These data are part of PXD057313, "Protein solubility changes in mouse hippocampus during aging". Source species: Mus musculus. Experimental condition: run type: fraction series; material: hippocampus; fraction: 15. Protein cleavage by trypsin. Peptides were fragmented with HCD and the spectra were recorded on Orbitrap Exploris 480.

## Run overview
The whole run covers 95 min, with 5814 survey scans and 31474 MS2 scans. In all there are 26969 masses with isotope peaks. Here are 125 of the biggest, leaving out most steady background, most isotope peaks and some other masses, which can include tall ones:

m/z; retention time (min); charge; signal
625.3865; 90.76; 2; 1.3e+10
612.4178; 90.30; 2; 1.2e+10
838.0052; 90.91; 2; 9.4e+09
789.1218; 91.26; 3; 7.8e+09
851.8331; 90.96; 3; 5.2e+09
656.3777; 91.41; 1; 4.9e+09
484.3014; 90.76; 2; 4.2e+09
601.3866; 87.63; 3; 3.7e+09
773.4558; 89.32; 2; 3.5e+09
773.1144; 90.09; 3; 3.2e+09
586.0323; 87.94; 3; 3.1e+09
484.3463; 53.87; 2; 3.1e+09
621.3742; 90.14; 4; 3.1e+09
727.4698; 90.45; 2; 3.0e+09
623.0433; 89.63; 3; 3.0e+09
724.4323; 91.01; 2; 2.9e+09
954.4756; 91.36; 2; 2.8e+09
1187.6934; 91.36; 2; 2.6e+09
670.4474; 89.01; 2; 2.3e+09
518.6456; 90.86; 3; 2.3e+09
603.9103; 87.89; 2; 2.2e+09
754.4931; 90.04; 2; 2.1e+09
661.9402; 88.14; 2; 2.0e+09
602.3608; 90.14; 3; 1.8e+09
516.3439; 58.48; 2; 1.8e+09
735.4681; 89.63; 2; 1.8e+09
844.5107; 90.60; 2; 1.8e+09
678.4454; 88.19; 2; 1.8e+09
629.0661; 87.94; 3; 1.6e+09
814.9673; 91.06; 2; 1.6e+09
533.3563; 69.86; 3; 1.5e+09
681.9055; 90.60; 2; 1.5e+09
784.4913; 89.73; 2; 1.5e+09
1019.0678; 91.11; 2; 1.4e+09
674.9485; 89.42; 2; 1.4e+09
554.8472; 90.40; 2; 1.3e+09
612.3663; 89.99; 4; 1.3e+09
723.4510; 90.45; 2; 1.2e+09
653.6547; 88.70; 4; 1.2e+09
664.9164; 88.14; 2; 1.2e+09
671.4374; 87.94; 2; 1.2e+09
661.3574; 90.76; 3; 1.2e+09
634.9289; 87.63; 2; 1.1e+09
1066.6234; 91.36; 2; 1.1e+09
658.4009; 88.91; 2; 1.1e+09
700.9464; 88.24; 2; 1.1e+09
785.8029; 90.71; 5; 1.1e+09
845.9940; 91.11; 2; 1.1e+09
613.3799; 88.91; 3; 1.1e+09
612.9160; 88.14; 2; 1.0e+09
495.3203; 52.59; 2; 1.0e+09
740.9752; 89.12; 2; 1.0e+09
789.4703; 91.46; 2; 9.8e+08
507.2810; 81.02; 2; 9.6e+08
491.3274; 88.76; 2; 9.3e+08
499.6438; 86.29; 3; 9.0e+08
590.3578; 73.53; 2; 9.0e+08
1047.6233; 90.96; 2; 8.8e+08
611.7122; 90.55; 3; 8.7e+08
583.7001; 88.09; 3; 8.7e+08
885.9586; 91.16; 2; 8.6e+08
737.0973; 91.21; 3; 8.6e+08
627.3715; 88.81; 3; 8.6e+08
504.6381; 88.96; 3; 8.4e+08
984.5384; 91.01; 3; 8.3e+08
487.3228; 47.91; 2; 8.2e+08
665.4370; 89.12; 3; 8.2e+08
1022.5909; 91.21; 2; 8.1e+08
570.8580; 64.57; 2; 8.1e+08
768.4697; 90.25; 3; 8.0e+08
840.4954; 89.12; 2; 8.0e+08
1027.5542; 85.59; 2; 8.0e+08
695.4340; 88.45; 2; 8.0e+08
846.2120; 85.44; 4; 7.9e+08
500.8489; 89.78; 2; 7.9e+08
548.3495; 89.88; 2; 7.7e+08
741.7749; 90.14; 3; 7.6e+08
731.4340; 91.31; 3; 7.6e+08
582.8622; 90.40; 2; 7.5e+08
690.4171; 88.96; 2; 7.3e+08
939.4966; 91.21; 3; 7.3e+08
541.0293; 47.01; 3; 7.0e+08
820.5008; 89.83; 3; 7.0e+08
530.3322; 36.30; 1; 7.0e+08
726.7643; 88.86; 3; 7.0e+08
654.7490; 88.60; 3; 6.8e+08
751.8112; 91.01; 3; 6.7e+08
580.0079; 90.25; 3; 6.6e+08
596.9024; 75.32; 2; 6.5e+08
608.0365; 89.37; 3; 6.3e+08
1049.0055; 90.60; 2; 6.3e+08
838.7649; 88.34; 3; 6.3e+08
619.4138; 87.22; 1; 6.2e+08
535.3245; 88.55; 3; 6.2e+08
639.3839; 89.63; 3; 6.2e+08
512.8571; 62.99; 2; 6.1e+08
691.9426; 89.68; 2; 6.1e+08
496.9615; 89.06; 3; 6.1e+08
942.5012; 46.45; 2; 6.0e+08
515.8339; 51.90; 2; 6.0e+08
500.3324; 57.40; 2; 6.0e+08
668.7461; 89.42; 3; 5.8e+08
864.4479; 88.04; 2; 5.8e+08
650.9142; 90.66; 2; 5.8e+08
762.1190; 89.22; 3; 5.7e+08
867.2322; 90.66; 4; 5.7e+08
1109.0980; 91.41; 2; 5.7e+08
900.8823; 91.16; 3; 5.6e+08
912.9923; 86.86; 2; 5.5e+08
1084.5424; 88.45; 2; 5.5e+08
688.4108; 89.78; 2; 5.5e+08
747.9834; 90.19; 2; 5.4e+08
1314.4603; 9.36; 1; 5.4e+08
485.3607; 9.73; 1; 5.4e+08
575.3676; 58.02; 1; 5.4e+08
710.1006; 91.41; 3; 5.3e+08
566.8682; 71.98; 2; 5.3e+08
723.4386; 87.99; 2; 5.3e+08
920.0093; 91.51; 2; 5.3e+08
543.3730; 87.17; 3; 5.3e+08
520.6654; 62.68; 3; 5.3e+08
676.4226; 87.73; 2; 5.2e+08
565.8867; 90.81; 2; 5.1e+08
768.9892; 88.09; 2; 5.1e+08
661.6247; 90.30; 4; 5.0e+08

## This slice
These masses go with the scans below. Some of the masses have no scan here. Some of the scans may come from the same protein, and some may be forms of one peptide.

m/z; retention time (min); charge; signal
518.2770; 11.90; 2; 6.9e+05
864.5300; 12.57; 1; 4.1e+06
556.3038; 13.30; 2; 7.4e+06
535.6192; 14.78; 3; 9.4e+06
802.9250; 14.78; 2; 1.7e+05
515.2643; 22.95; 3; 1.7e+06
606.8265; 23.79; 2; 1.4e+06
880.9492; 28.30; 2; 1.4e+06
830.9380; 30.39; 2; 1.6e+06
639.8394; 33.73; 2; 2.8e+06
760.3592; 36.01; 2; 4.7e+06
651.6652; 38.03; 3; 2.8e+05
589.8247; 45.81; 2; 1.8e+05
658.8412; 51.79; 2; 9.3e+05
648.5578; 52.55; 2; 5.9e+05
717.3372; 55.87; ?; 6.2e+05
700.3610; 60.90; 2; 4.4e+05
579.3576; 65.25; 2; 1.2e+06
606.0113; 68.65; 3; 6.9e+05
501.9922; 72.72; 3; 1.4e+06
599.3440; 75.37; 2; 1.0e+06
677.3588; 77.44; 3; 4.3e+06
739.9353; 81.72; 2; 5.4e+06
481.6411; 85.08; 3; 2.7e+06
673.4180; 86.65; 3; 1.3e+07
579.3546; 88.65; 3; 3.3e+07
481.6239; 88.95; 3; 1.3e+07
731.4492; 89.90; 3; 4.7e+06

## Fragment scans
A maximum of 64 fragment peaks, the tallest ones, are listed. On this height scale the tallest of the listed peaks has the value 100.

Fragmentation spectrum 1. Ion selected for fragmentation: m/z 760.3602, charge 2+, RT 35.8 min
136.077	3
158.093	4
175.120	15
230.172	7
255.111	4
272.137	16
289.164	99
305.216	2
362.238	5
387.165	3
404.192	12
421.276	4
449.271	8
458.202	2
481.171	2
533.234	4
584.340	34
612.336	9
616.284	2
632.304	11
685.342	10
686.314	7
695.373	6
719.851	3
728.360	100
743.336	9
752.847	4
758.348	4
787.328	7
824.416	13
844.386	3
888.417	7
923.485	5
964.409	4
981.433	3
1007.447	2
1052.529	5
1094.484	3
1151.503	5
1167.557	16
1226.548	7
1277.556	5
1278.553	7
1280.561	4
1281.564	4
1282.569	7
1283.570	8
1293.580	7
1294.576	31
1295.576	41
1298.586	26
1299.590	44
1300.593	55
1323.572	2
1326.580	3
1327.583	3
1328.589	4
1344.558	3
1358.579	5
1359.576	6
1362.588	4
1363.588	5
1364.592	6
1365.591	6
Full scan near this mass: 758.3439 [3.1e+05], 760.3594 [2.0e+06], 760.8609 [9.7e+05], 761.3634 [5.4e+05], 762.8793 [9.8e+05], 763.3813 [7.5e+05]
Peaks accounted for: y1 +R 175.120; y2 +N 289.164; y3 +D 404.192; y4 +E 533.234; y5 +V 632.304; b1 +(+304.21)-G 362.238; b2 +S 449.271; b3 +Y 612.336; b5 +M(+15.99)E 888.417; y1-NH3 158.093; y2-NH3 272.137; y3-NH3 387.165; y6-H2O 743.336; y7-CH4SO 844.386; y8-CH4SO 1007.447; y9-CH4SO 1094.484; b4-CH4SO 695.373; b5-CH4SO 824.416; b6-CH4SO 923.485; b7-CH4SO 1052.529; b8-CH4SO 1167.557; b9-H2O 1327.583; a2 421.276; a3 584.340; precursor-CH4SO²⁺ 728.360; Imm-Y 136.077; whole tag 305.216; b9-H2O 13C 1328.589
Peptide candidates:
1. (+304.21)-GSYM(+15.99)EVEDNR (0.99)

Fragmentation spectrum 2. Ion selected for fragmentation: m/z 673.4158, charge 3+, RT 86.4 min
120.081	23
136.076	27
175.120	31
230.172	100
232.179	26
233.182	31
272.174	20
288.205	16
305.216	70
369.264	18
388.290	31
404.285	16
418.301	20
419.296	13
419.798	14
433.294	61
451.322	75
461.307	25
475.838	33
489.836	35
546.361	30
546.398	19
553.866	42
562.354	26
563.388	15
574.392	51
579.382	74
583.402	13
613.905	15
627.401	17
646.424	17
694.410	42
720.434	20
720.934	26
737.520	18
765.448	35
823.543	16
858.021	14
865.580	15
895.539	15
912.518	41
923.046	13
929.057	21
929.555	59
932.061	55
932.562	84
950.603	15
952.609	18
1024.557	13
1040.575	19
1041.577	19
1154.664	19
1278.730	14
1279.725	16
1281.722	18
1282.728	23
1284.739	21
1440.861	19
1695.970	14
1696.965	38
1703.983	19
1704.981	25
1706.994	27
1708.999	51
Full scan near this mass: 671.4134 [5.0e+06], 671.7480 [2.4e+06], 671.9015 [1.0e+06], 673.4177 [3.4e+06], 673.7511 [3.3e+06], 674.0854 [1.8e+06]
Peaks accounted for: y1 +K(+304.21) 451.322; y2 +Q 579.382; y3 +D 694.410; y4 +A 765.448; y5 +F 912.518; y6 +Q 1040.575; y8 +QI 1281.722; b1 +(+304.21)-K(+304.21) 737.520; b1²⁺ 369.264; b2 +Q 865.580; b2²⁺ 433.294; b3²⁺ +I 489.836; b4²⁺ +Q 553.866; b5²⁺ +F 627.401; b7²⁺ +AD 720.434; y2-NH3 562.354; Imm-F 120.081; whole tag 305.216; b7²⁺ 13C 720.934; y6 13C 1041.577; y8 13C 1282.728
Peptide candidates:
1. (+304.21)-K(+304.21)QIQFADQK(+304.21) (0.99)

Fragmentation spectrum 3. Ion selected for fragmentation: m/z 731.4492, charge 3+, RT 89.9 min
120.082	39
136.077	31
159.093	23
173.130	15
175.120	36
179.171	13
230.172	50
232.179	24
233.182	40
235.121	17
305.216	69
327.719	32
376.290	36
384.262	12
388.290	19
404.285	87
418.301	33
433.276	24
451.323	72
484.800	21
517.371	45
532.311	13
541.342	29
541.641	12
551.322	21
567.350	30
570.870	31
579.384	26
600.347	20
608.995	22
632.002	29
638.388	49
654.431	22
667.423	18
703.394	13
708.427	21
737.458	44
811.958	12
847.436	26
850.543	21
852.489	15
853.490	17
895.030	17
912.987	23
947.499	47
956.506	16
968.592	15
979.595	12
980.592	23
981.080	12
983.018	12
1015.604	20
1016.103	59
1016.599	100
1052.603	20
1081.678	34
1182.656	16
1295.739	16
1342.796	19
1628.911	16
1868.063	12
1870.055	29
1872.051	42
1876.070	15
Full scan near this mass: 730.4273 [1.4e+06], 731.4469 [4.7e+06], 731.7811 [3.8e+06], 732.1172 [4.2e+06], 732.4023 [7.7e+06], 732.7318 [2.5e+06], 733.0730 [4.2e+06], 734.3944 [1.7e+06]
Peaks accounted for: y1 +K(+304.21) 451.323; y2 +Q 579.384; y3 +E 708.427; y4²⁺ +K(+304.21) 570.870; y6 +SD 1342.796; y10²⁺ 895.030; b1 +(+304.21)-V 404.285; b2 +Y 567.350; b3 +A 638.388; b4 +V 737.458; b5 +L 850.543; b7 +SD 1052.603; a1 376.290; Imm-Y 136.077; whole tag 305.216
Peptide candidates:
1. (+304.21)-VYAVLSDK(+304.21)EQK(+304.21) (0.99)

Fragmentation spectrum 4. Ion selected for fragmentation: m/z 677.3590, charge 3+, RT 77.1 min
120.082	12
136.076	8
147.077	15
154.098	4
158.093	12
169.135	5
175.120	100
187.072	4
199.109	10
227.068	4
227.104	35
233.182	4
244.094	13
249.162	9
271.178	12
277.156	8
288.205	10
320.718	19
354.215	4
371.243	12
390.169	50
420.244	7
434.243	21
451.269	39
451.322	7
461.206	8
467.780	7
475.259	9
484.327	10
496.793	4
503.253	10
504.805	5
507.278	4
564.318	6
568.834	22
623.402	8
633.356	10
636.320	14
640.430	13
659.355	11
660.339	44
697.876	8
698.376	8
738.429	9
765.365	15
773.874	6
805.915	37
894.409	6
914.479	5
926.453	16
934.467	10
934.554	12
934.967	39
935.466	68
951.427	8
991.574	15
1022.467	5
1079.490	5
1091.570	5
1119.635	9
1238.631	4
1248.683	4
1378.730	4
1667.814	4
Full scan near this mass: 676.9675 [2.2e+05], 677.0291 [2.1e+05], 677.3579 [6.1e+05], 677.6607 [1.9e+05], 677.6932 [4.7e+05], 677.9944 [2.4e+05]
Peaks accounted for: y1 +R 175.120; y3 +PV 371.243; y4 +L 484.327; y5 +R 640.430; y5²⁺ 320.718; y9²⁺ 504.805; y11²⁺ +GA 568.834; y12²⁺ +E 633.356; y13²⁺ +E 697.876; y15²⁺ +SE 805.915; b1 +(+304.21)-D 420.244; b2 +S 507.278; b3 +E 636.320; b4 +E 765.365; b5 +E 894.409; b6 +G 951.427; b7 +A 1022.467; b8 +G 1079.490; b12²⁺ 773.874; y1-NH3 158.093; y3-NH3 354.215; y5-NH3 623.402; y6-NH3 738.429; y8-NH3 934.554; y8-NH3²⁺ 467.780; y9-NH3 991.574; y11-NH3 1119.635; y12-NH3 1248.683; internal-EG 187.072; y13²⁺ 13C 698.376
Peptide candidates:
1. (+304.21)-DSEEEGAGPVDRLPVR (0.99)

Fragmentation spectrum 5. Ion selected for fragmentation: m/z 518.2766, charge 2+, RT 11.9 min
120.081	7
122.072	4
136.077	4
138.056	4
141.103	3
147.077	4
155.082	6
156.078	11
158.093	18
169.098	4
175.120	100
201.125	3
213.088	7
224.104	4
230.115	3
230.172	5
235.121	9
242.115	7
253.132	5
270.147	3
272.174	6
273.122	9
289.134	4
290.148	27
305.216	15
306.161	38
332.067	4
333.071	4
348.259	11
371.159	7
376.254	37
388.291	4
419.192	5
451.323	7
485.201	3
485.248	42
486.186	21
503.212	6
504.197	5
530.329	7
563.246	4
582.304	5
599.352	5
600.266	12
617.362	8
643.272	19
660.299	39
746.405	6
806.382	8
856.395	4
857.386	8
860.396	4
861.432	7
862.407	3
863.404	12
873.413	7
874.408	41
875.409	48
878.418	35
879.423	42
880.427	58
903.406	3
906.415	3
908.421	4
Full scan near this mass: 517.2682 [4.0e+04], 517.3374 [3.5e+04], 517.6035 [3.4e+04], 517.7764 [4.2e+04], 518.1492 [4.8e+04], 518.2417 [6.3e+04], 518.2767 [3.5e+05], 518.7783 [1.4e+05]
Peaks accounted for: y1 +R 175.120; y2 +D 290.148; y3 +E 419.192; y5 +GS 563.246; y6 +P 660.299; b1 +(+304.21)-A 376.254; b3 +PG 530.329; b4 +S 617.362; b5 +E 746.405; b6 +D 861.432; y1-NH3 158.093; y2-NH3 273.122; y6-NH3 643.272; b4-H2O 599.352; a1 348.259; internal-PGS-H2O 224.104; internal-PGS 242.115; internal-PGSE 371.159; internal-PGSED 486.186; whole tag 305.216
Peptide candidates:
1. (+304.21)-APGSEDR (0.99)

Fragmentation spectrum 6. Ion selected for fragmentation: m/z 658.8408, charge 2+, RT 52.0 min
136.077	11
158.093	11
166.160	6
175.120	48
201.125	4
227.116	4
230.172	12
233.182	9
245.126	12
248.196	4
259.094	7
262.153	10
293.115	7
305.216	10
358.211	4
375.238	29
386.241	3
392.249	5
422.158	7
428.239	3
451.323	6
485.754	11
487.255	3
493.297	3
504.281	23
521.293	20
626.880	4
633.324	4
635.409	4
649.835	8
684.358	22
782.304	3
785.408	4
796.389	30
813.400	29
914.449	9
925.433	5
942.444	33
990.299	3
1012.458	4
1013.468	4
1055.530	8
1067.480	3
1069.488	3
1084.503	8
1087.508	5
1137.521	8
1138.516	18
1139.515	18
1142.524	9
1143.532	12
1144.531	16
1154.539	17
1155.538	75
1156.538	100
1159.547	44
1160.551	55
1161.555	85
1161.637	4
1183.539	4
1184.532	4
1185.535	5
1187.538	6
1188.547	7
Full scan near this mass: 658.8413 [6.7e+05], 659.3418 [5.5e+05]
Peaks accounted for: y1 +R 175.120; y2 +S 262.153; y3 +L 375.238; y4 +E 504.281; y5 +E 633.324; y6 +Y 796.389; y7 +E 925.433; b1 +(+304.21)-S 392.249; b2 +E 521.293; b3 +Y 684.358; b4 +E 813.400; b5 +E 942.444; b6 +L 1055.530; y1-NH3 158.093; y2-NH3 245.126; y3-NH3 358.211; y4-NH3 487.255; a2 493.297; a4 785.408; a5 914.449; precursor-H2O²⁺ 649.835; internal-EYE 422.158; Imm-Y 136.077; whole tag 305.216
Peptide candidates:
1. (+304.21)-SEYEELSR (0.99)

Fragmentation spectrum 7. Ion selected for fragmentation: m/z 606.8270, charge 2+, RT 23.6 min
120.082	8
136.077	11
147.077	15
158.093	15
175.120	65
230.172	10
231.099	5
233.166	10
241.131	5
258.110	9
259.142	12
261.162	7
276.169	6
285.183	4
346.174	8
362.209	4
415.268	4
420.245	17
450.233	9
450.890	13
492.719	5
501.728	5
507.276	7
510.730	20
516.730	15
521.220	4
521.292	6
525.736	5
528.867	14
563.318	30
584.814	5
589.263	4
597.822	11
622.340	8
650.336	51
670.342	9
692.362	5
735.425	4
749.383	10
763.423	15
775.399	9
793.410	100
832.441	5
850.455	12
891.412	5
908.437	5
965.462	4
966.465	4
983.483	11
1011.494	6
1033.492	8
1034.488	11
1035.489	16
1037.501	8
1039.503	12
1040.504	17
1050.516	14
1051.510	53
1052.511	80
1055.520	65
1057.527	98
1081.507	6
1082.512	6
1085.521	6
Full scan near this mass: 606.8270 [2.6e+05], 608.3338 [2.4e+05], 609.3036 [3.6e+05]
Peaks accounted for: y1 +R 175.120; y2 +T 276.169; y4 +SS 450.233; y5 +I 563.318; y6 +E 692.362; y7 +T 793.410; b1 +(+304.21)-D 420.245; b2 +T 521.292; b3 +E 650.336; b4 +I 763.423; b5 +S 850.455; y1-NH3 158.093; y2-NH3 259.142; y3-NH3 346.174; y7-H2O 775.399; b5-H2O 832.441; a3 622.340; a4 735.425; precursor-H2O²⁺ 597.822
Peptide candidates:
1. (+304.21)-DTEISSTR (0.99)

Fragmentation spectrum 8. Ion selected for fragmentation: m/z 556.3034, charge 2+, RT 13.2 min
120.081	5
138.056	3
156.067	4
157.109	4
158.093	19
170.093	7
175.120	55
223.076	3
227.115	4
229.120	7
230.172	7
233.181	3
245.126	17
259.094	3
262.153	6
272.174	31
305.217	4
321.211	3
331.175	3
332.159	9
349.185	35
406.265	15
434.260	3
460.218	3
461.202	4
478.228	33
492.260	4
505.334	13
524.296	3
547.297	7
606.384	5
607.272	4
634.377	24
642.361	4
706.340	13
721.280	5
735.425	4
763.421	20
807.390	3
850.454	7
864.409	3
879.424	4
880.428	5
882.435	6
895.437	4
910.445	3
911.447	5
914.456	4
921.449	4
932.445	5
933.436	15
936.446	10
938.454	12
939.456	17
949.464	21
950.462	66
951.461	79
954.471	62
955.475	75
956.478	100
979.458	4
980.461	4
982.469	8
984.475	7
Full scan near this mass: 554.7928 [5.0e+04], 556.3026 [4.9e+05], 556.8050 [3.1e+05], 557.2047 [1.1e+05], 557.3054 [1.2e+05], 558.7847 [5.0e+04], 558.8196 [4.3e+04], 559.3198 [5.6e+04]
Peaks accounted for: y1 +R 175.120; y2 +S 262.153; y3 +S 349.185; y4 +E 478.228; y5 +E 607.272; y6 +V 706.340; b1 +(+304.21)-T 406.265; b2 +V 505.334; b3 +E 634.377; b4 +E 763.421; b5 +S 850.454; y1-H2O 157.109; y1-NH3 158.093; y2-NH3 245.126; y3-H2O 331.175; y3-NH3 332.159; y4-H2O 460.218; y4-NH3 461.202; a3 606.384; a4 735.425; precursor-H2O²⁺ 547.297; whole tag 305.217
Peptide candidates:
1. (+304.21)-TVEESSR (0.99)

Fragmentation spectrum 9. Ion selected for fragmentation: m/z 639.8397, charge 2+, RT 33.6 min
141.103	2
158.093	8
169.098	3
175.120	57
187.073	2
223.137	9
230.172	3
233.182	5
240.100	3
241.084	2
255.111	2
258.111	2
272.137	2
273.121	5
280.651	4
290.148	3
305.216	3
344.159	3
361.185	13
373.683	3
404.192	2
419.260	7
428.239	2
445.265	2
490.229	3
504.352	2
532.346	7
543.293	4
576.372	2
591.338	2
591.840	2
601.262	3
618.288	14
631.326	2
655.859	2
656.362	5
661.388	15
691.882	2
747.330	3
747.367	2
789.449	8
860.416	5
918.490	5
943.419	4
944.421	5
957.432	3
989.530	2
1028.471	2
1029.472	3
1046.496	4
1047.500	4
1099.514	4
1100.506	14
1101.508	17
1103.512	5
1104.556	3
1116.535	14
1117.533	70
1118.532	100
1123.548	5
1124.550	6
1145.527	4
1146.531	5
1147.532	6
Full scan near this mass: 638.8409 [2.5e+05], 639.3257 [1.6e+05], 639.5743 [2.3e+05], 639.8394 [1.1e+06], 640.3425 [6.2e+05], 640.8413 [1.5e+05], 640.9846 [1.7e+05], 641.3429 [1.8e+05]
Peaks accounted for: y1 +R 175.120; y2 +D 290.148; y3 +A 361.185; y4 +E 490.229; y5 +Q 618.288; y6 +E 747.330; y7 +L 860.416; b1 +(+304.21)-N 419.260; b2 +L 532.346; b3 +E 661.388; b4 +Q 789.449; b5 +E 918.490; b6 +A 989.530; b7 +D 1104.556; y1-NH3 158.093; y2-H2O 272.137; y2-NH3 273.121; y3-NH3 344.159; y5-NH3 601.262; a2 504.352; precursor-NH3²⁺ 631.326; whole tag 305.216
Peptide candidates:
1. (+304.21)-NLEQEADR (0.99)

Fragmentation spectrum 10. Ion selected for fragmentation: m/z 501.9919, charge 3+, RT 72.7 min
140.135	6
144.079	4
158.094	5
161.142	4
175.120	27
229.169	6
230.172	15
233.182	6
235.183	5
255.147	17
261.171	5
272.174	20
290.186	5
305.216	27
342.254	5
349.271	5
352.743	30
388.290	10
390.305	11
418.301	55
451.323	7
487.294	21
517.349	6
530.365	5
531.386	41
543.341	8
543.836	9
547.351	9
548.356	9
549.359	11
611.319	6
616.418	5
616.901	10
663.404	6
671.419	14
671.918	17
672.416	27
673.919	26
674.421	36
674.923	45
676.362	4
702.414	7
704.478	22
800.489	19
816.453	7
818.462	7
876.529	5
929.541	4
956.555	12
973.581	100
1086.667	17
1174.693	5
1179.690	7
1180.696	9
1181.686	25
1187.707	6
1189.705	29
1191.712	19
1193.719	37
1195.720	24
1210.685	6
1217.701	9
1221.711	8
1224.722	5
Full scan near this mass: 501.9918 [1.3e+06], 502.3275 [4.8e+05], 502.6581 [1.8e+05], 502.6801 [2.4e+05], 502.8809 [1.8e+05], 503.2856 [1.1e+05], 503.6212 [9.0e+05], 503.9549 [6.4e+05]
Peaks accounted for: y1 +R 175.120; y2 +P 272.174; y3 +K(+304.21) 704.478; y3²⁺ 352.743; y5 +GD 876.529; y6 +P 973.581; y6²⁺ 487.294; y7 +I 1086.667; y7²⁺ 543.836; b1 +(+304.21)-L 418.301; b2 +I 531.386; b5 +PGD 800.489; b6²⁺ +K(+304.21) 616.901; y1-NH3 158.094; y2-NH3 255.147; y6-NH3 956.555; a1 390.305; internal-K(+304.21)P 530.365; internal-PGDK(+304.21) 702.414; whole tag 305.216
Peptide candidates:
1. (+304.21)-LIPGDK(+304.21)PR (0.99)

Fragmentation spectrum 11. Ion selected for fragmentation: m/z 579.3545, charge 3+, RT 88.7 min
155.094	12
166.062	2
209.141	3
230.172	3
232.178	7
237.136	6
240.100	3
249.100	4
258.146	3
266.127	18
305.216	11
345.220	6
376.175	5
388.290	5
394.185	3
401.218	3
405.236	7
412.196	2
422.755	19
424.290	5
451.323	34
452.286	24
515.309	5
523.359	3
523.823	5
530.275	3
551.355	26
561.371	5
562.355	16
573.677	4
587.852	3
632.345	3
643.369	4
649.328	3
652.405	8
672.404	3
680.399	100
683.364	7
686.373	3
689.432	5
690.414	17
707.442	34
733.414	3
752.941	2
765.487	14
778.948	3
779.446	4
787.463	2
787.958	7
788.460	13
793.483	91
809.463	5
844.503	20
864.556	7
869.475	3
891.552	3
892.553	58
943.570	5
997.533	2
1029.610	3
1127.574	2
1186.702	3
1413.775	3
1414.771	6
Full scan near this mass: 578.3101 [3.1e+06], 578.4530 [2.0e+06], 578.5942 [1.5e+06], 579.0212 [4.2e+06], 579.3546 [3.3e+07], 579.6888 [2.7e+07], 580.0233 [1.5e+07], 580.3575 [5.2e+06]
Peaks accounted for: y1 +K(+304.21) 451.323; y3 +QQ 707.442; y4 +H 844.503; y4²⁺ 422.755; y5 +V 943.570; b1 +(+304.21)-F 452.286; b2 +V 551.355; b3 +E 680.399; b4 +L 793.483; b5 +V 892.553; b6 +H 1029.610; b6²⁺ 515.309; b8²⁺ +QQ 643.369; y2-H2O 561.371; y2-NH3 562.355; y3-H2O 689.432; y3-NH3 690.414; a1 424.290; a2 523.359; a3 652.405; a4 765.487; a5 864.556; precursor-NH3³⁺ 573.677; internal-VH-CO 209.141; internal-VH 237.136; internal-HQ 266.127; internal-HQQ 394.185; whole tag 305.216
Peptide candidates:
1. (+304.21)-FVELVHQQK(+304.21) (0.99)

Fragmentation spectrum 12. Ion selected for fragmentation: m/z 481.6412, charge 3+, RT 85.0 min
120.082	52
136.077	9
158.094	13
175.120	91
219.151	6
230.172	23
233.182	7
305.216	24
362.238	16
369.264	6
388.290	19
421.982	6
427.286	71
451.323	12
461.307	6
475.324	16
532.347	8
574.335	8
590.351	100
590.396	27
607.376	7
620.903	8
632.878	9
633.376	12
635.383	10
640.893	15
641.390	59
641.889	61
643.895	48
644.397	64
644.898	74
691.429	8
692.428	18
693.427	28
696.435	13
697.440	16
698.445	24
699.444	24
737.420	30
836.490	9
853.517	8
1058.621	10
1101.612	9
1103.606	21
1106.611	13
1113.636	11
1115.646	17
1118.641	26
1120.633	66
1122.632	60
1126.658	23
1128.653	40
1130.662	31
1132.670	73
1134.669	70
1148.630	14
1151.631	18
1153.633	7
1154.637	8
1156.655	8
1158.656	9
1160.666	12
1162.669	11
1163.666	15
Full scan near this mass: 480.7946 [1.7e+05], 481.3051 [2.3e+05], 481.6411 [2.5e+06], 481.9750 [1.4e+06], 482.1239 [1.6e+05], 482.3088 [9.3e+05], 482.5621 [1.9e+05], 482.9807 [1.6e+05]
Peaks accounted for: y1 +R 175.120; y4²⁺ +FVK(+304.21) 427.286; b1 +(+304.21)-G 362.238; b2 +I 475.324; b3 +D 590.351; b4 +F 737.420; b5 +V 836.490; y1-NH3 158.094; y2-NH3 590.396; Imm-F 120.082; whole tag 305.216
Peptide candidates:
1. (+304.21)-GIDFVK(+304.21)R (0.99)

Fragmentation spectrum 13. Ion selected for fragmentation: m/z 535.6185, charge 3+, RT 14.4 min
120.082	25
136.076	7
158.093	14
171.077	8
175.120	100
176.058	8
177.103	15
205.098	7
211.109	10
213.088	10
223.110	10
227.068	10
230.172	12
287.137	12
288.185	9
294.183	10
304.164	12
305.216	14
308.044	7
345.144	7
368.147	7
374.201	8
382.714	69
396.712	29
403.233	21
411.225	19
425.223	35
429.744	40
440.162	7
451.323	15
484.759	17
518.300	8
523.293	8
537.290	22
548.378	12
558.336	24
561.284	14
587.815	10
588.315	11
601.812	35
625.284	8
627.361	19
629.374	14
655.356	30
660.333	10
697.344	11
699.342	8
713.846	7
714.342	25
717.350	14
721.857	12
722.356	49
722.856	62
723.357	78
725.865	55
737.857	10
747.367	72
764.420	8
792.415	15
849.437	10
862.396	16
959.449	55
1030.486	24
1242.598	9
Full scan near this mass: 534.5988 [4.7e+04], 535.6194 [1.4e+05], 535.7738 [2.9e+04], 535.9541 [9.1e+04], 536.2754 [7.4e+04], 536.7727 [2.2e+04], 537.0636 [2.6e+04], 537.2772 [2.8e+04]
Peaks accounted for: y1 +R 175.120; y2 +E 304.164; y3 +V 403.233; y6 +GAE 660.333; y7 +S 747.367; y8 +D 862.396; y9 +P 959.449; y10 +A 1030.486; b2²⁺ +(+304.21)-NR 288.185; b5²⁺ +APD 429.744; b8²⁺ +SGA 537.290; b9²⁺ +E 601.812; y1-NH3 158.093; y2-NH3 287.137; b2-NH3 558.336; b3-NH3 629.374; internal-SGAE 345.144; whole tag 305.216
Peptide candidates:
1. (+304.21)-NRAPDSGAEVER (0.99)

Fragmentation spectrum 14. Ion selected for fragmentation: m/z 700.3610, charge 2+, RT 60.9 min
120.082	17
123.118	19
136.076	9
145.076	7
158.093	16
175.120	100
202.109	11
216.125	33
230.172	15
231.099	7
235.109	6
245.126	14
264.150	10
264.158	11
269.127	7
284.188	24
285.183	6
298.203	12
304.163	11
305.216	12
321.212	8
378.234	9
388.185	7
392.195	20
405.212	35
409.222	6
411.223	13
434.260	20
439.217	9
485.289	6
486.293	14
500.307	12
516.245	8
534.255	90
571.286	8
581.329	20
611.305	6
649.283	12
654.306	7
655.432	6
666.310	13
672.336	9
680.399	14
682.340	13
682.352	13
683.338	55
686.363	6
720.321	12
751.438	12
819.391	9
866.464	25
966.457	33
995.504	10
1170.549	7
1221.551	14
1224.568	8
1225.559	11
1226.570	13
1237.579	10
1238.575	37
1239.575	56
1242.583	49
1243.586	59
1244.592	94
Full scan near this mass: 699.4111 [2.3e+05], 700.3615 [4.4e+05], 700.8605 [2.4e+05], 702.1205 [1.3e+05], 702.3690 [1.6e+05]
Peaks accounted for: y1 +R 175.120; y2 +E 304.163; y3 +T 405.212; y4 +E 534.255; y5 +D 649.283; y6 +A 720.321; y7 +V 819.391; y8 +F 966.457; b1 +(+304.21)-E 434.260; b2 +F 581.329; b3 +V 680.399; b4 +A 751.438; b5 +D 866.464; b6 +E 995.504; y1-NH3 158.093; y3-NH3 388.185; y4-H2O 516.245; Imm-F 120.082; whole tag 305.216
Peptide candidates:
1. (+304.21)-EFVADETER (0.99)

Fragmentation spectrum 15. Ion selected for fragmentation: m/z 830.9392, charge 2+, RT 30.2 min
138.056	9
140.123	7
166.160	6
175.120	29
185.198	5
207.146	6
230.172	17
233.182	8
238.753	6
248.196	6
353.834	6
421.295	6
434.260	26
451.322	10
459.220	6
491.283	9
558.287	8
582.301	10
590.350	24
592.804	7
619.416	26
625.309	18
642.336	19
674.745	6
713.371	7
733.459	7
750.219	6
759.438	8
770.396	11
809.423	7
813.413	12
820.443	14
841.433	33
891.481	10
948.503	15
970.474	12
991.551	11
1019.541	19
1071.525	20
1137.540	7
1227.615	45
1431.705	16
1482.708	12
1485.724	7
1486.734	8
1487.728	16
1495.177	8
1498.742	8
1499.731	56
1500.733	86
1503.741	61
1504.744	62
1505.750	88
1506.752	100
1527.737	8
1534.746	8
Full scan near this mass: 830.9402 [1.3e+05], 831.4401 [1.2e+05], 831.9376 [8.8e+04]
Peaks accounted for: y1 +R 175.120; y6 642.336; y7 +A 713.371; y8 +G 770.396; y9 +A 841.433; y10 +E 970.474; y11 +T 1071.525; y13 +GV 1227.615; b1 +(+304.21)-E 434.260; b2 +G 491.283; b3 +V 590.350; b5 +TE 820.443; b6 +A 891.481; b7 +G 948.503; b8 +A 1019.541; y6-NH3 625.309; a8 991.551
Peptide candidates:
1. (+304.21)-EGVTEAGAPQGGQR (0.99)

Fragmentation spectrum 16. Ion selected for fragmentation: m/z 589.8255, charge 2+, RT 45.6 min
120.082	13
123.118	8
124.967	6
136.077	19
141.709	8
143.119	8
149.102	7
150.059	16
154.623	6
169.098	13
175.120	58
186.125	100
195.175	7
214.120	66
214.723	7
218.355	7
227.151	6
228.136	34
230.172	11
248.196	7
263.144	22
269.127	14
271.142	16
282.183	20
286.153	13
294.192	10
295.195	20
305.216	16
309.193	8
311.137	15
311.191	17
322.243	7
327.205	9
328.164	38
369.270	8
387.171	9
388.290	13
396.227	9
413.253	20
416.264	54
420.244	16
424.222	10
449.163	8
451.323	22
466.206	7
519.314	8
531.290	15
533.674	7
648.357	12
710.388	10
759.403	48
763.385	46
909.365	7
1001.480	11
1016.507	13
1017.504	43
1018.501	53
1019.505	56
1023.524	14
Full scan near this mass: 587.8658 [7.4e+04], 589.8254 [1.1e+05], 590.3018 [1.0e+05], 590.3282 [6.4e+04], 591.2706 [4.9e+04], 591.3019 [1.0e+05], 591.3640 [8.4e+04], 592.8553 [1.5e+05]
Peaks accounted for: y1 +R 175.120; y3 +LQ 416.264; y4 +D 531.290; y6 +VE 759.403; b1 +(+304.21)-D 420.244; b2 +V 519.314; b3 +E 648.357; b4 +D 763.385; y2-NH3 286.153; whole tag 305.216
Peptide candidates:
1. (+304.21)-DVEDLQR (0.90)

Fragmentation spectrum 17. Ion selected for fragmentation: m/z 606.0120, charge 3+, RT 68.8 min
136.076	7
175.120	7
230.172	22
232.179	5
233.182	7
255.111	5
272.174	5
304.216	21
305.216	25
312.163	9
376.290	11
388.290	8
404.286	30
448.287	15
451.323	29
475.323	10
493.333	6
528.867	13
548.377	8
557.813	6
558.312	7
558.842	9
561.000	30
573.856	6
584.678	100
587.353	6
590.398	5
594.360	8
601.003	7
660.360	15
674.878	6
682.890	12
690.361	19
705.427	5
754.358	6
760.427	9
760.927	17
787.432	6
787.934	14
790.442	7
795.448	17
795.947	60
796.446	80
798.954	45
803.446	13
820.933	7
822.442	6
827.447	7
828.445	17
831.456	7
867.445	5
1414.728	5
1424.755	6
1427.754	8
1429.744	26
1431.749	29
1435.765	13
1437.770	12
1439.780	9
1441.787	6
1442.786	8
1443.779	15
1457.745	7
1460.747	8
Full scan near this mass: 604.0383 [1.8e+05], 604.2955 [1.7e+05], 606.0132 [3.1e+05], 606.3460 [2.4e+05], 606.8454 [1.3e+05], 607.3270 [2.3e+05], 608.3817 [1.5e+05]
Peaks accounted for: y1 +K(+304.21) 451.323; y2²⁺ +R 304.216; y9²⁺ 682.890; b4 754.358; b5 +L 867.445; y2-NH3 590.398; y3-NH3 705.427; b4-CH4SO 690.361; b5-CH4SO 803.446; precursor-CH4SO³⁺ 584.678; whole tag 305.216
Peptide candidates:
1. (+304.21)-M(+15.99)NGMLLNDRK(+304.21) (0.90)

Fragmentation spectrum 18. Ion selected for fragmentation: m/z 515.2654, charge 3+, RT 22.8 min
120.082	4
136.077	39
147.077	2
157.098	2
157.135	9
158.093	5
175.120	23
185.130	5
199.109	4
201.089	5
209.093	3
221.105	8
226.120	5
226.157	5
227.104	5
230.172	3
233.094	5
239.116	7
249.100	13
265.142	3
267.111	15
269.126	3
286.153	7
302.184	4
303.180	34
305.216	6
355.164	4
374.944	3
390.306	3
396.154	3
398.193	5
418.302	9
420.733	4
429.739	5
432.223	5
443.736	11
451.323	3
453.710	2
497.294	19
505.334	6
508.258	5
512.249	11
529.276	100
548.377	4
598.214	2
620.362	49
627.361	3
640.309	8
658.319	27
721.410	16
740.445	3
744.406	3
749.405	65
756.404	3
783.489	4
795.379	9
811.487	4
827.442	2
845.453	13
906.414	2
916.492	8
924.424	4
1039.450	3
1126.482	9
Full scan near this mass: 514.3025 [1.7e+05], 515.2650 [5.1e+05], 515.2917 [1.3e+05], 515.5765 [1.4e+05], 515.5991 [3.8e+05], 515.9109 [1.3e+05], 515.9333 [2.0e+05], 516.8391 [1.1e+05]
Peaks accounted for: y1 +R 175.120; y2 +Q 303.180; y3 +E 432.223; y4 +P 529.276; y4²⁺ 265.142; y5 +E 658.319; y6 +H 795.379; y6²⁺ 398.193; y7 +E 924.424; y8 +D 1039.450; y9 +S 1126.482; b1 +(+304.21)-L 418.302; b2 +S 505.334; b3 +D 620.362; b4 +E 749.405; b5²⁺ +H 443.736; b6²⁺ +E 508.258; y1-NH3 158.093; y2-NH3 286.153; y4-NH3 512.249; y5-H2O 640.309; y7-H2O 906.414; y7-H2O²⁺ 453.710; a1 390.306; a4 721.410; internal-EP-CO 199.109; internal-EP-H2O 209.093; internal-EP 227.104; internal-EH-CO 239.116; internal-EH-H2O 249.100; internal-EH 267.111; internal-PEQ 355.164; internal-EHE 396.154; whole tag 305.216
Peptide candidates:
1. (+304.21)-LSDEHEPEQR (0.99)

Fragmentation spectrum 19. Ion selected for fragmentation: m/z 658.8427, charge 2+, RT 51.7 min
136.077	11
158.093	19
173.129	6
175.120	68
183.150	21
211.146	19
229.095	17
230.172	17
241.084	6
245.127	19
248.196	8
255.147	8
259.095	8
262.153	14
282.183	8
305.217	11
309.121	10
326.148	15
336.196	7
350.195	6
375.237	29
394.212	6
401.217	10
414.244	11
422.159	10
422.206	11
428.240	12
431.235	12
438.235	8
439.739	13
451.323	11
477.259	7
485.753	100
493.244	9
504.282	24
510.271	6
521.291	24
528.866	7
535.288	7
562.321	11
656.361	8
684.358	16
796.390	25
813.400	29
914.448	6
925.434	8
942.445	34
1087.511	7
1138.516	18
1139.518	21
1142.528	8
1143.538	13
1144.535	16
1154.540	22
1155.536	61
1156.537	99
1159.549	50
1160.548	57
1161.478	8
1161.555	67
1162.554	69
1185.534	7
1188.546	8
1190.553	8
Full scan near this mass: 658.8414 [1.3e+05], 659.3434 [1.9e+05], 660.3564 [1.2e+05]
Same precursor as scan 6 and at about the same time. The peaks in common include that scan's b4, b5, y1, y2, y3, y4, y6 and y7.
Peaks accounted for: y1 +R 175.120; y2 +S 262.153; y3 +L 375.237; y4 +E 504.282; y6 +YE 796.390; y7 +E 925.434; b2 +(+304.21)-SE 521.291; b3 +Y 684.358; b4 +E 813.400; b5 +E 942.445; y1-NH3 158.093; y2-NH3 245.127; a3 656.361; a5 914.448; internal-EYE 422.159; Imm-Y 136.077; whole tag 305.217
Peptide candidates:
1. (+304.21)-SEYEELSR (0.99)

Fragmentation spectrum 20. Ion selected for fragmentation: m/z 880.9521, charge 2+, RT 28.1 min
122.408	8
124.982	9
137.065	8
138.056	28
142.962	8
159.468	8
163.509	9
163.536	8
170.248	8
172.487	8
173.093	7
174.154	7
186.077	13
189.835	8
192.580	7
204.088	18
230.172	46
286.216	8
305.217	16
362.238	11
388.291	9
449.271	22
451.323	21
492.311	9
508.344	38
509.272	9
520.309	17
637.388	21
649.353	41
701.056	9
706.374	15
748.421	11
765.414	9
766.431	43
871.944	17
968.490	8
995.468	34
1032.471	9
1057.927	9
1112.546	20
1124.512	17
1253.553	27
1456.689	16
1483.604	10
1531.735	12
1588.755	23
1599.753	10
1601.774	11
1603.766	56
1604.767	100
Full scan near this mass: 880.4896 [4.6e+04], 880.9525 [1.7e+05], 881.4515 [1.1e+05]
Peaks accounted for: y1 +K(+304.21) 451.323; y2 +G 508.344; y3 +E 637.388; y4 +E 766.431; y6 +SD 968.490; y8 +GS 1112.546; b1 +(+304.21)-G 362.238; b2 +S 449.271; b3 +A 520.309; b4 +E 649.353; b5 +G 706.374; b8 +SSD 995.468; b9 +E 1124.512; b10 +E 1253.553; y4-H2O 748.421; a3 492.311; precursor-H2O²⁺ 871.944; whole tag 305.217
Peptide candidates:
1. (+304.21)-GSAEGSSDEEGK(+304.21) (0.99)

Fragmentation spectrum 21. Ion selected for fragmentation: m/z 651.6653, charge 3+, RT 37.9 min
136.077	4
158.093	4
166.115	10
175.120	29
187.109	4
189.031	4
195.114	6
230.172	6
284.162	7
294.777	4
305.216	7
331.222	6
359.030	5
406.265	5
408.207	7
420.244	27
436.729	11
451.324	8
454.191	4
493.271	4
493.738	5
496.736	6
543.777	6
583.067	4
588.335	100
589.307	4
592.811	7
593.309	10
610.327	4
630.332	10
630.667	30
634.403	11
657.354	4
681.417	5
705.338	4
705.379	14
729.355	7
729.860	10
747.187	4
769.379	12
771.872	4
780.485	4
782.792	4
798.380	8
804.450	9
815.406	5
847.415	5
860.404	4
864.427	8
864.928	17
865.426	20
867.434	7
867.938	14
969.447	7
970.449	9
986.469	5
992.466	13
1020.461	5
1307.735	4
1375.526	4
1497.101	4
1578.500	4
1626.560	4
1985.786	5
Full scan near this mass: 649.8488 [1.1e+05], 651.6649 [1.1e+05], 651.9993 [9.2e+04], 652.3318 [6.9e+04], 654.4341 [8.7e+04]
Peaks accounted for: y1 +R 175.120; y2 +R 331.222; y2²⁺ 166.115; y4 +EE 589.307; y6 +PE 815.406; y6²⁺ 408.207; y8 +GN 986.469; y8²⁺ 493.738; y10²⁺ +VV 592.811; b1 +(+304.21)-T 406.265; b4 +M(+15.99)TD 769.379; y1-NH3 158.093; y6-NH3 798.380; y8-NH3 969.447; b4-CH4SO 705.379; b5-CH4SO 804.450; precursor-CH4SO³⁺ 630.332; whole tag 305.216
Peptide candidates:
1. (+304.21)-TM(+15.99)TDVVGNPEEERR (0.99)

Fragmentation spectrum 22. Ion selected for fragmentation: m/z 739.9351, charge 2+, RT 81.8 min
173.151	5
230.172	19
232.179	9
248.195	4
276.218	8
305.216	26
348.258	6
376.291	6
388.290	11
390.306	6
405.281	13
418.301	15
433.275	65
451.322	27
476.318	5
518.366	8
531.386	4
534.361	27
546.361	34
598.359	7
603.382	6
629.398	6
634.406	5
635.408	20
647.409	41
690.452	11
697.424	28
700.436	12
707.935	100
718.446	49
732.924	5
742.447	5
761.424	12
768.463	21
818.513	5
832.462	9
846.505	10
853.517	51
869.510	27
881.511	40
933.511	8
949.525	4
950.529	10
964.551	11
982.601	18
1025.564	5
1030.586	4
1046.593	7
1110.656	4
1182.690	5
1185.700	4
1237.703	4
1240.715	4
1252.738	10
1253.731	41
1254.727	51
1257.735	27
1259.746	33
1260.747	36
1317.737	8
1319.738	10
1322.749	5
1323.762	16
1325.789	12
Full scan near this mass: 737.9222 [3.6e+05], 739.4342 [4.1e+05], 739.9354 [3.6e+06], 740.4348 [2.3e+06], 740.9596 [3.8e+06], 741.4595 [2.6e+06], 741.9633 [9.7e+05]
Peaks accounted for: y1 +K(+304.21) 451.322; y2 +M(+15.99) 598.359; y3 +Y 761.424; y4 +A 832.462; y5 +T 933.511; y6 +L 1046.593; b1 +(+304.21)-Q 433.275; b2 +L 546.361; b3 +T 647.409; b4 +A 718.446; b5 +Y 881.511; y2-CH4SO 534.361; y3-CH4SO 697.424; y4-CH4SO 768.463; y5-CH4SO 869.510; y6-CH4SO 982.601; b3-H2O 629.398; b4-H2O 700.436; b6-CH4SO 964.551; a1 405.281; a2 518.366; a4 690.452; a5 853.517; precursor-CH4SO²⁺ 707.935; whole tag 305.216
Peptide candidates:
1. (+304.21)-QLTAYM(+15.99)K(+304.21) (0.99)

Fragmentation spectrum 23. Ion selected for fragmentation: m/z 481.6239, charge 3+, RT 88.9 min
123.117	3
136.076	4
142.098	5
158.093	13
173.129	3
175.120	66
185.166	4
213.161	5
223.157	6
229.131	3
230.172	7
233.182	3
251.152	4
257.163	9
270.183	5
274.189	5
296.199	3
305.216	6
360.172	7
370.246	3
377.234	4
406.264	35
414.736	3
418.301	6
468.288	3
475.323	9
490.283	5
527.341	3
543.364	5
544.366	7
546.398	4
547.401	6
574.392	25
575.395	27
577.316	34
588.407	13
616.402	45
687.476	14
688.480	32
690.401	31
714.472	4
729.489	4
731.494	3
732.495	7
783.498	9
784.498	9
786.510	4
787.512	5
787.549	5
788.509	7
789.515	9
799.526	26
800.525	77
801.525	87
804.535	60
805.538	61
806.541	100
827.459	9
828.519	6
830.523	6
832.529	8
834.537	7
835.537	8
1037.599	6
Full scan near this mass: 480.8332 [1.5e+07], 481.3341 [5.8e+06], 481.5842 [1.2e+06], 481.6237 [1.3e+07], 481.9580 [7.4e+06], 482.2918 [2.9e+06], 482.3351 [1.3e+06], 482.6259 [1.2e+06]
Peaks accounted for: y1 +R 175.120; y4 +IMA 490.283; y5 +S 577.316; y6 +L 690.401; y7 +H 827.459; y9 +PL 1037.599; b1 +(+304.21)-T 406.264; b3 +PL 616.402; b4²⁺ +H 377.234; y1-NH3 158.093; y2-NH3 229.131; y3-NH3 360.172; b6-H2O²⁺ 468.288; a2 475.323; a3 588.407; whole tag 305.216
Peptide candidates:
1. (+304.21)-TPLHLSIMAR (0.99)

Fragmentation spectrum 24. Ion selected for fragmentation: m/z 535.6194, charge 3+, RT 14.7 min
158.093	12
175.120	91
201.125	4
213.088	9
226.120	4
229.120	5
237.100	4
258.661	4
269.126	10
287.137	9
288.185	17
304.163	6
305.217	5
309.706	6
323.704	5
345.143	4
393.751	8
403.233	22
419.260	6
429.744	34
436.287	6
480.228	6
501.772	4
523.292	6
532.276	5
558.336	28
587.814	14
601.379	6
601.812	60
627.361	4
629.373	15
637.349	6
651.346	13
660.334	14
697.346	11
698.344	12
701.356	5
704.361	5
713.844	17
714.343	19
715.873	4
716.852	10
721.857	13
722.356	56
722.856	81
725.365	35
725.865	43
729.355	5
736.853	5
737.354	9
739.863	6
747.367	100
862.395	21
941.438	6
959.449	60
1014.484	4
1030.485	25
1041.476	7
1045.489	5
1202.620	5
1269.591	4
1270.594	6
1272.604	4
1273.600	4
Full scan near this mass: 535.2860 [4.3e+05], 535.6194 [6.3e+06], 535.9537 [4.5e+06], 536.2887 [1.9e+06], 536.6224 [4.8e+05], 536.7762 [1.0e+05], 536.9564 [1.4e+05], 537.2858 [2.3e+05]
The same precursor as scan 13 and at about the same time. Shared peaks include scan 13's y1, y2, y3, y6, y7, y8, y9 and y10.
Peaks accounted for: y1 +R 175.120; y2 +E 304.163; y3 +V 403.233; y4 +E 532.276; y6 +GA 660.334; y7 +S 747.367; y8 +D 862.395; y9 +P 959.449; y9²⁺ 480.228; y10 +A 1030.485; b1 +(+304.21)-N 419.260; b2²⁺ +R 288.185; b3²⁺ +A 323.704; b5²⁺ +PD 429.744; b7²⁺ +SG 501.772; b9 +AE 1202.620; b9²⁺ 601.812; b10²⁺ +V 651.346; b11²⁺ +E 715.873; y1-NH3 158.093; y2-NH3 287.137; y7-H2O 729.355; y9-H2O 941.438; b2-NH3 558.336; b3-NH3 629.373; internal-EV-CO 201.125; internal-PD 213.088; internal-EV 229.120; internal-SGAE 345.143; whole tag 305.217
Peptide candidates:
1. (+304.21)-NRAPDSGAEVER (0.99)

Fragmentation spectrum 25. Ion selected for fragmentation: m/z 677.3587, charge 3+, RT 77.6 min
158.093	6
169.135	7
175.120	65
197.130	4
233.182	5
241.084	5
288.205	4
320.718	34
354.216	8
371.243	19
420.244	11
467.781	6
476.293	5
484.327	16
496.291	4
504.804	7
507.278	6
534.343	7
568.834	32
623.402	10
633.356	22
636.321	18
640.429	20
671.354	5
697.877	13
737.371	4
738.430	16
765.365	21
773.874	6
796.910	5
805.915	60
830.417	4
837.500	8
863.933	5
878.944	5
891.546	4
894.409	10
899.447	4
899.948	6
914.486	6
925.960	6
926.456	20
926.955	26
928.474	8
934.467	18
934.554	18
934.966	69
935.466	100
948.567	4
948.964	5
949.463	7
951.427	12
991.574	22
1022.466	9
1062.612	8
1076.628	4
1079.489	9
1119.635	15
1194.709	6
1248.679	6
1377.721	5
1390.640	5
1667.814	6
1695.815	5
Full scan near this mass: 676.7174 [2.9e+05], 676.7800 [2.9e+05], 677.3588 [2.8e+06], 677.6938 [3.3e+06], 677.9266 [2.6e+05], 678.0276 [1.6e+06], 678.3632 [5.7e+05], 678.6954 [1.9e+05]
Same precursor as scan 4. The peaks in common include that scan's y4, y5, y5²⁺, y9²⁺, y11²⁺, y12²⁺, y13²⁺ and y15²⁺.
Peaks accounted for: y1 +R 175.120; y3 +PV 371.243; y4 +L 484.327; y5 +R 640.429; y5²⁺ 320.718; y8²⁺ +PVD 476.293; y9²⁺ +G 504.804; y11²⁺ +GA 568.834; y12²⁺ +E 633.356; y13²⁺ +E 697.877; y15²⁺ +SE 805.915; b1 +(+304.21)-D 420.244; b2 +S 507.278; b3 +E 636.321; b4 +E 765.365; b5 +E 894.409; b6 +G 951.427; b7 +A 1022.466; b8 +G 1079.489; b11 +PVD 1390.640; b12²⁺ +R 773.874; b13²⁺ +L 830.417; b14²⁺ +P 878.944; b15²⁺ +V 928.474; y1-NH3 158.093; y3-NH3 354.216; y5-NH3 623.402; y6-NH3 738.430; y7-NH3 837.500; y8-NH3 934.554; y8-NH3²⁺ 467.781; y9-NH3 991.574; y9-NH3²⁺ 496.291; y10-NH3 1062.612; y11-NH3 1119.635; y12-NH3 1248.679; y13-NH3 1377.721; y15-H2O²⁺ 796.910; a4 737.371; precursor-H2O³⁺ 671.354; internal-PV-CO 169.135; internal-PV 197.130
Peptide candidates:
1. (+304.21)-DSEEEGAGPVDRLPVR (0.99)

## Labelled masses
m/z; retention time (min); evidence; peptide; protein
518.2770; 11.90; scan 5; (+304.21)-APGSEDR; Map1a
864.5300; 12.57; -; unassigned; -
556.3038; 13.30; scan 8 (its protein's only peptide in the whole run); (+304.21)-TVEESSR; Mpp2 (rests on one peptide)
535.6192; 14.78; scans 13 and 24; (+304.21)-NRAPDSGAEVER; Map1a
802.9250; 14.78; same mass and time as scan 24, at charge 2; (+304.21)-NRAPDSGAEVER; Map1a
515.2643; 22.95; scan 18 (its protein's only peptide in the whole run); (+304.21)-LSDEHEPEQR; Dbr1 (rests on one peptide)
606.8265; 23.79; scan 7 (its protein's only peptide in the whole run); (+304.21)-DTEISSTR; Slmap (rests on one peptide)
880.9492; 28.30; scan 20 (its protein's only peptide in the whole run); (+304.21)-GSAEGSSDEEGK(+304.21); Hdgf (rests on one peptide)
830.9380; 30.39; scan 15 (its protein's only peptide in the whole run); (+304.21)-EGVTEAGAPQGGQR; Arfip1 (rests on one peptide)
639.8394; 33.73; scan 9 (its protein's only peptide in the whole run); (+304.21)-NLEQEADR; Lama2 (rests on one peptide)
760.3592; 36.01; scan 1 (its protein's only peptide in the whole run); (+304.21)-GSYM(+15.99)EVEDNR; Aqp4 (rests on one peptide)
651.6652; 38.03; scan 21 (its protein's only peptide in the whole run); (+304.21)-TM(+15.99)TDVVGNPEEERR; Smarcd1 (rests on one peptide)
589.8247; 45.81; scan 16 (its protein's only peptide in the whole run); (+304.21)-DVEDLQR; Nfe2l1 (rests on one peptide)
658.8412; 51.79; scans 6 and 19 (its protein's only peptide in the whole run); (+304.21)-SEYEELSR; Trpc4 (rests on one peptide)
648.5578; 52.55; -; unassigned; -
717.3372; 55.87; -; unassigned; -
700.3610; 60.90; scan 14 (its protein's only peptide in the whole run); (+304.21)-EFVADETER; Rps6ka5 (rests on one peptide)
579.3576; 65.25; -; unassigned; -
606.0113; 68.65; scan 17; (+304.21)-M(+15.99)NGMLLNDRK(+304.21); Pabpc1 (or a close relative)
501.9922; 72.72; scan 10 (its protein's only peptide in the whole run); (+304.21)-LIPGDK(+304.21)PR; Gbp6 (rests on one peptide)
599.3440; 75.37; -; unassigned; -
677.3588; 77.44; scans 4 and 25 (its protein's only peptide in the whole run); (+304.21)-DSEEEGAGPVDRLPVR; Pja1 (rests on one peptide)
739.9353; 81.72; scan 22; (+304.21)-QLTAYM(+15.99)K(+304.21); Dync1h1
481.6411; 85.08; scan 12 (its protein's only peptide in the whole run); (+304.21)-GIDFVK(+304.21)R; Scn2a (or a close relative) (rests on one peptide)
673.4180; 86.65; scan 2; (+304.21)-K(+304.21)QIQFADQK(+304.21); Ahcyl2
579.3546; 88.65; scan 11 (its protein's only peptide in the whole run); (+304.21)-FVELVHQQK(+304.21); Thoc2 (rests on one peptide)
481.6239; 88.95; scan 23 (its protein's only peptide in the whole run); (+304.21)-TPLHLSIMAR; Ankfy1 (rests on one peptide)
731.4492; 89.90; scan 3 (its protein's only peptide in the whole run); (+304.21)-VYAVLSDK(+304.21)EQK(+304.21); Dnajc9 (rests on one peptide)

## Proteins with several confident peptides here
- Scans 5, 13 and 24: 2 peptides of Microtubule-associated protein 1A (Map1a, Q9QYR6). These scans cover residues 606-617 and 1330-1336 of its 2776 residues.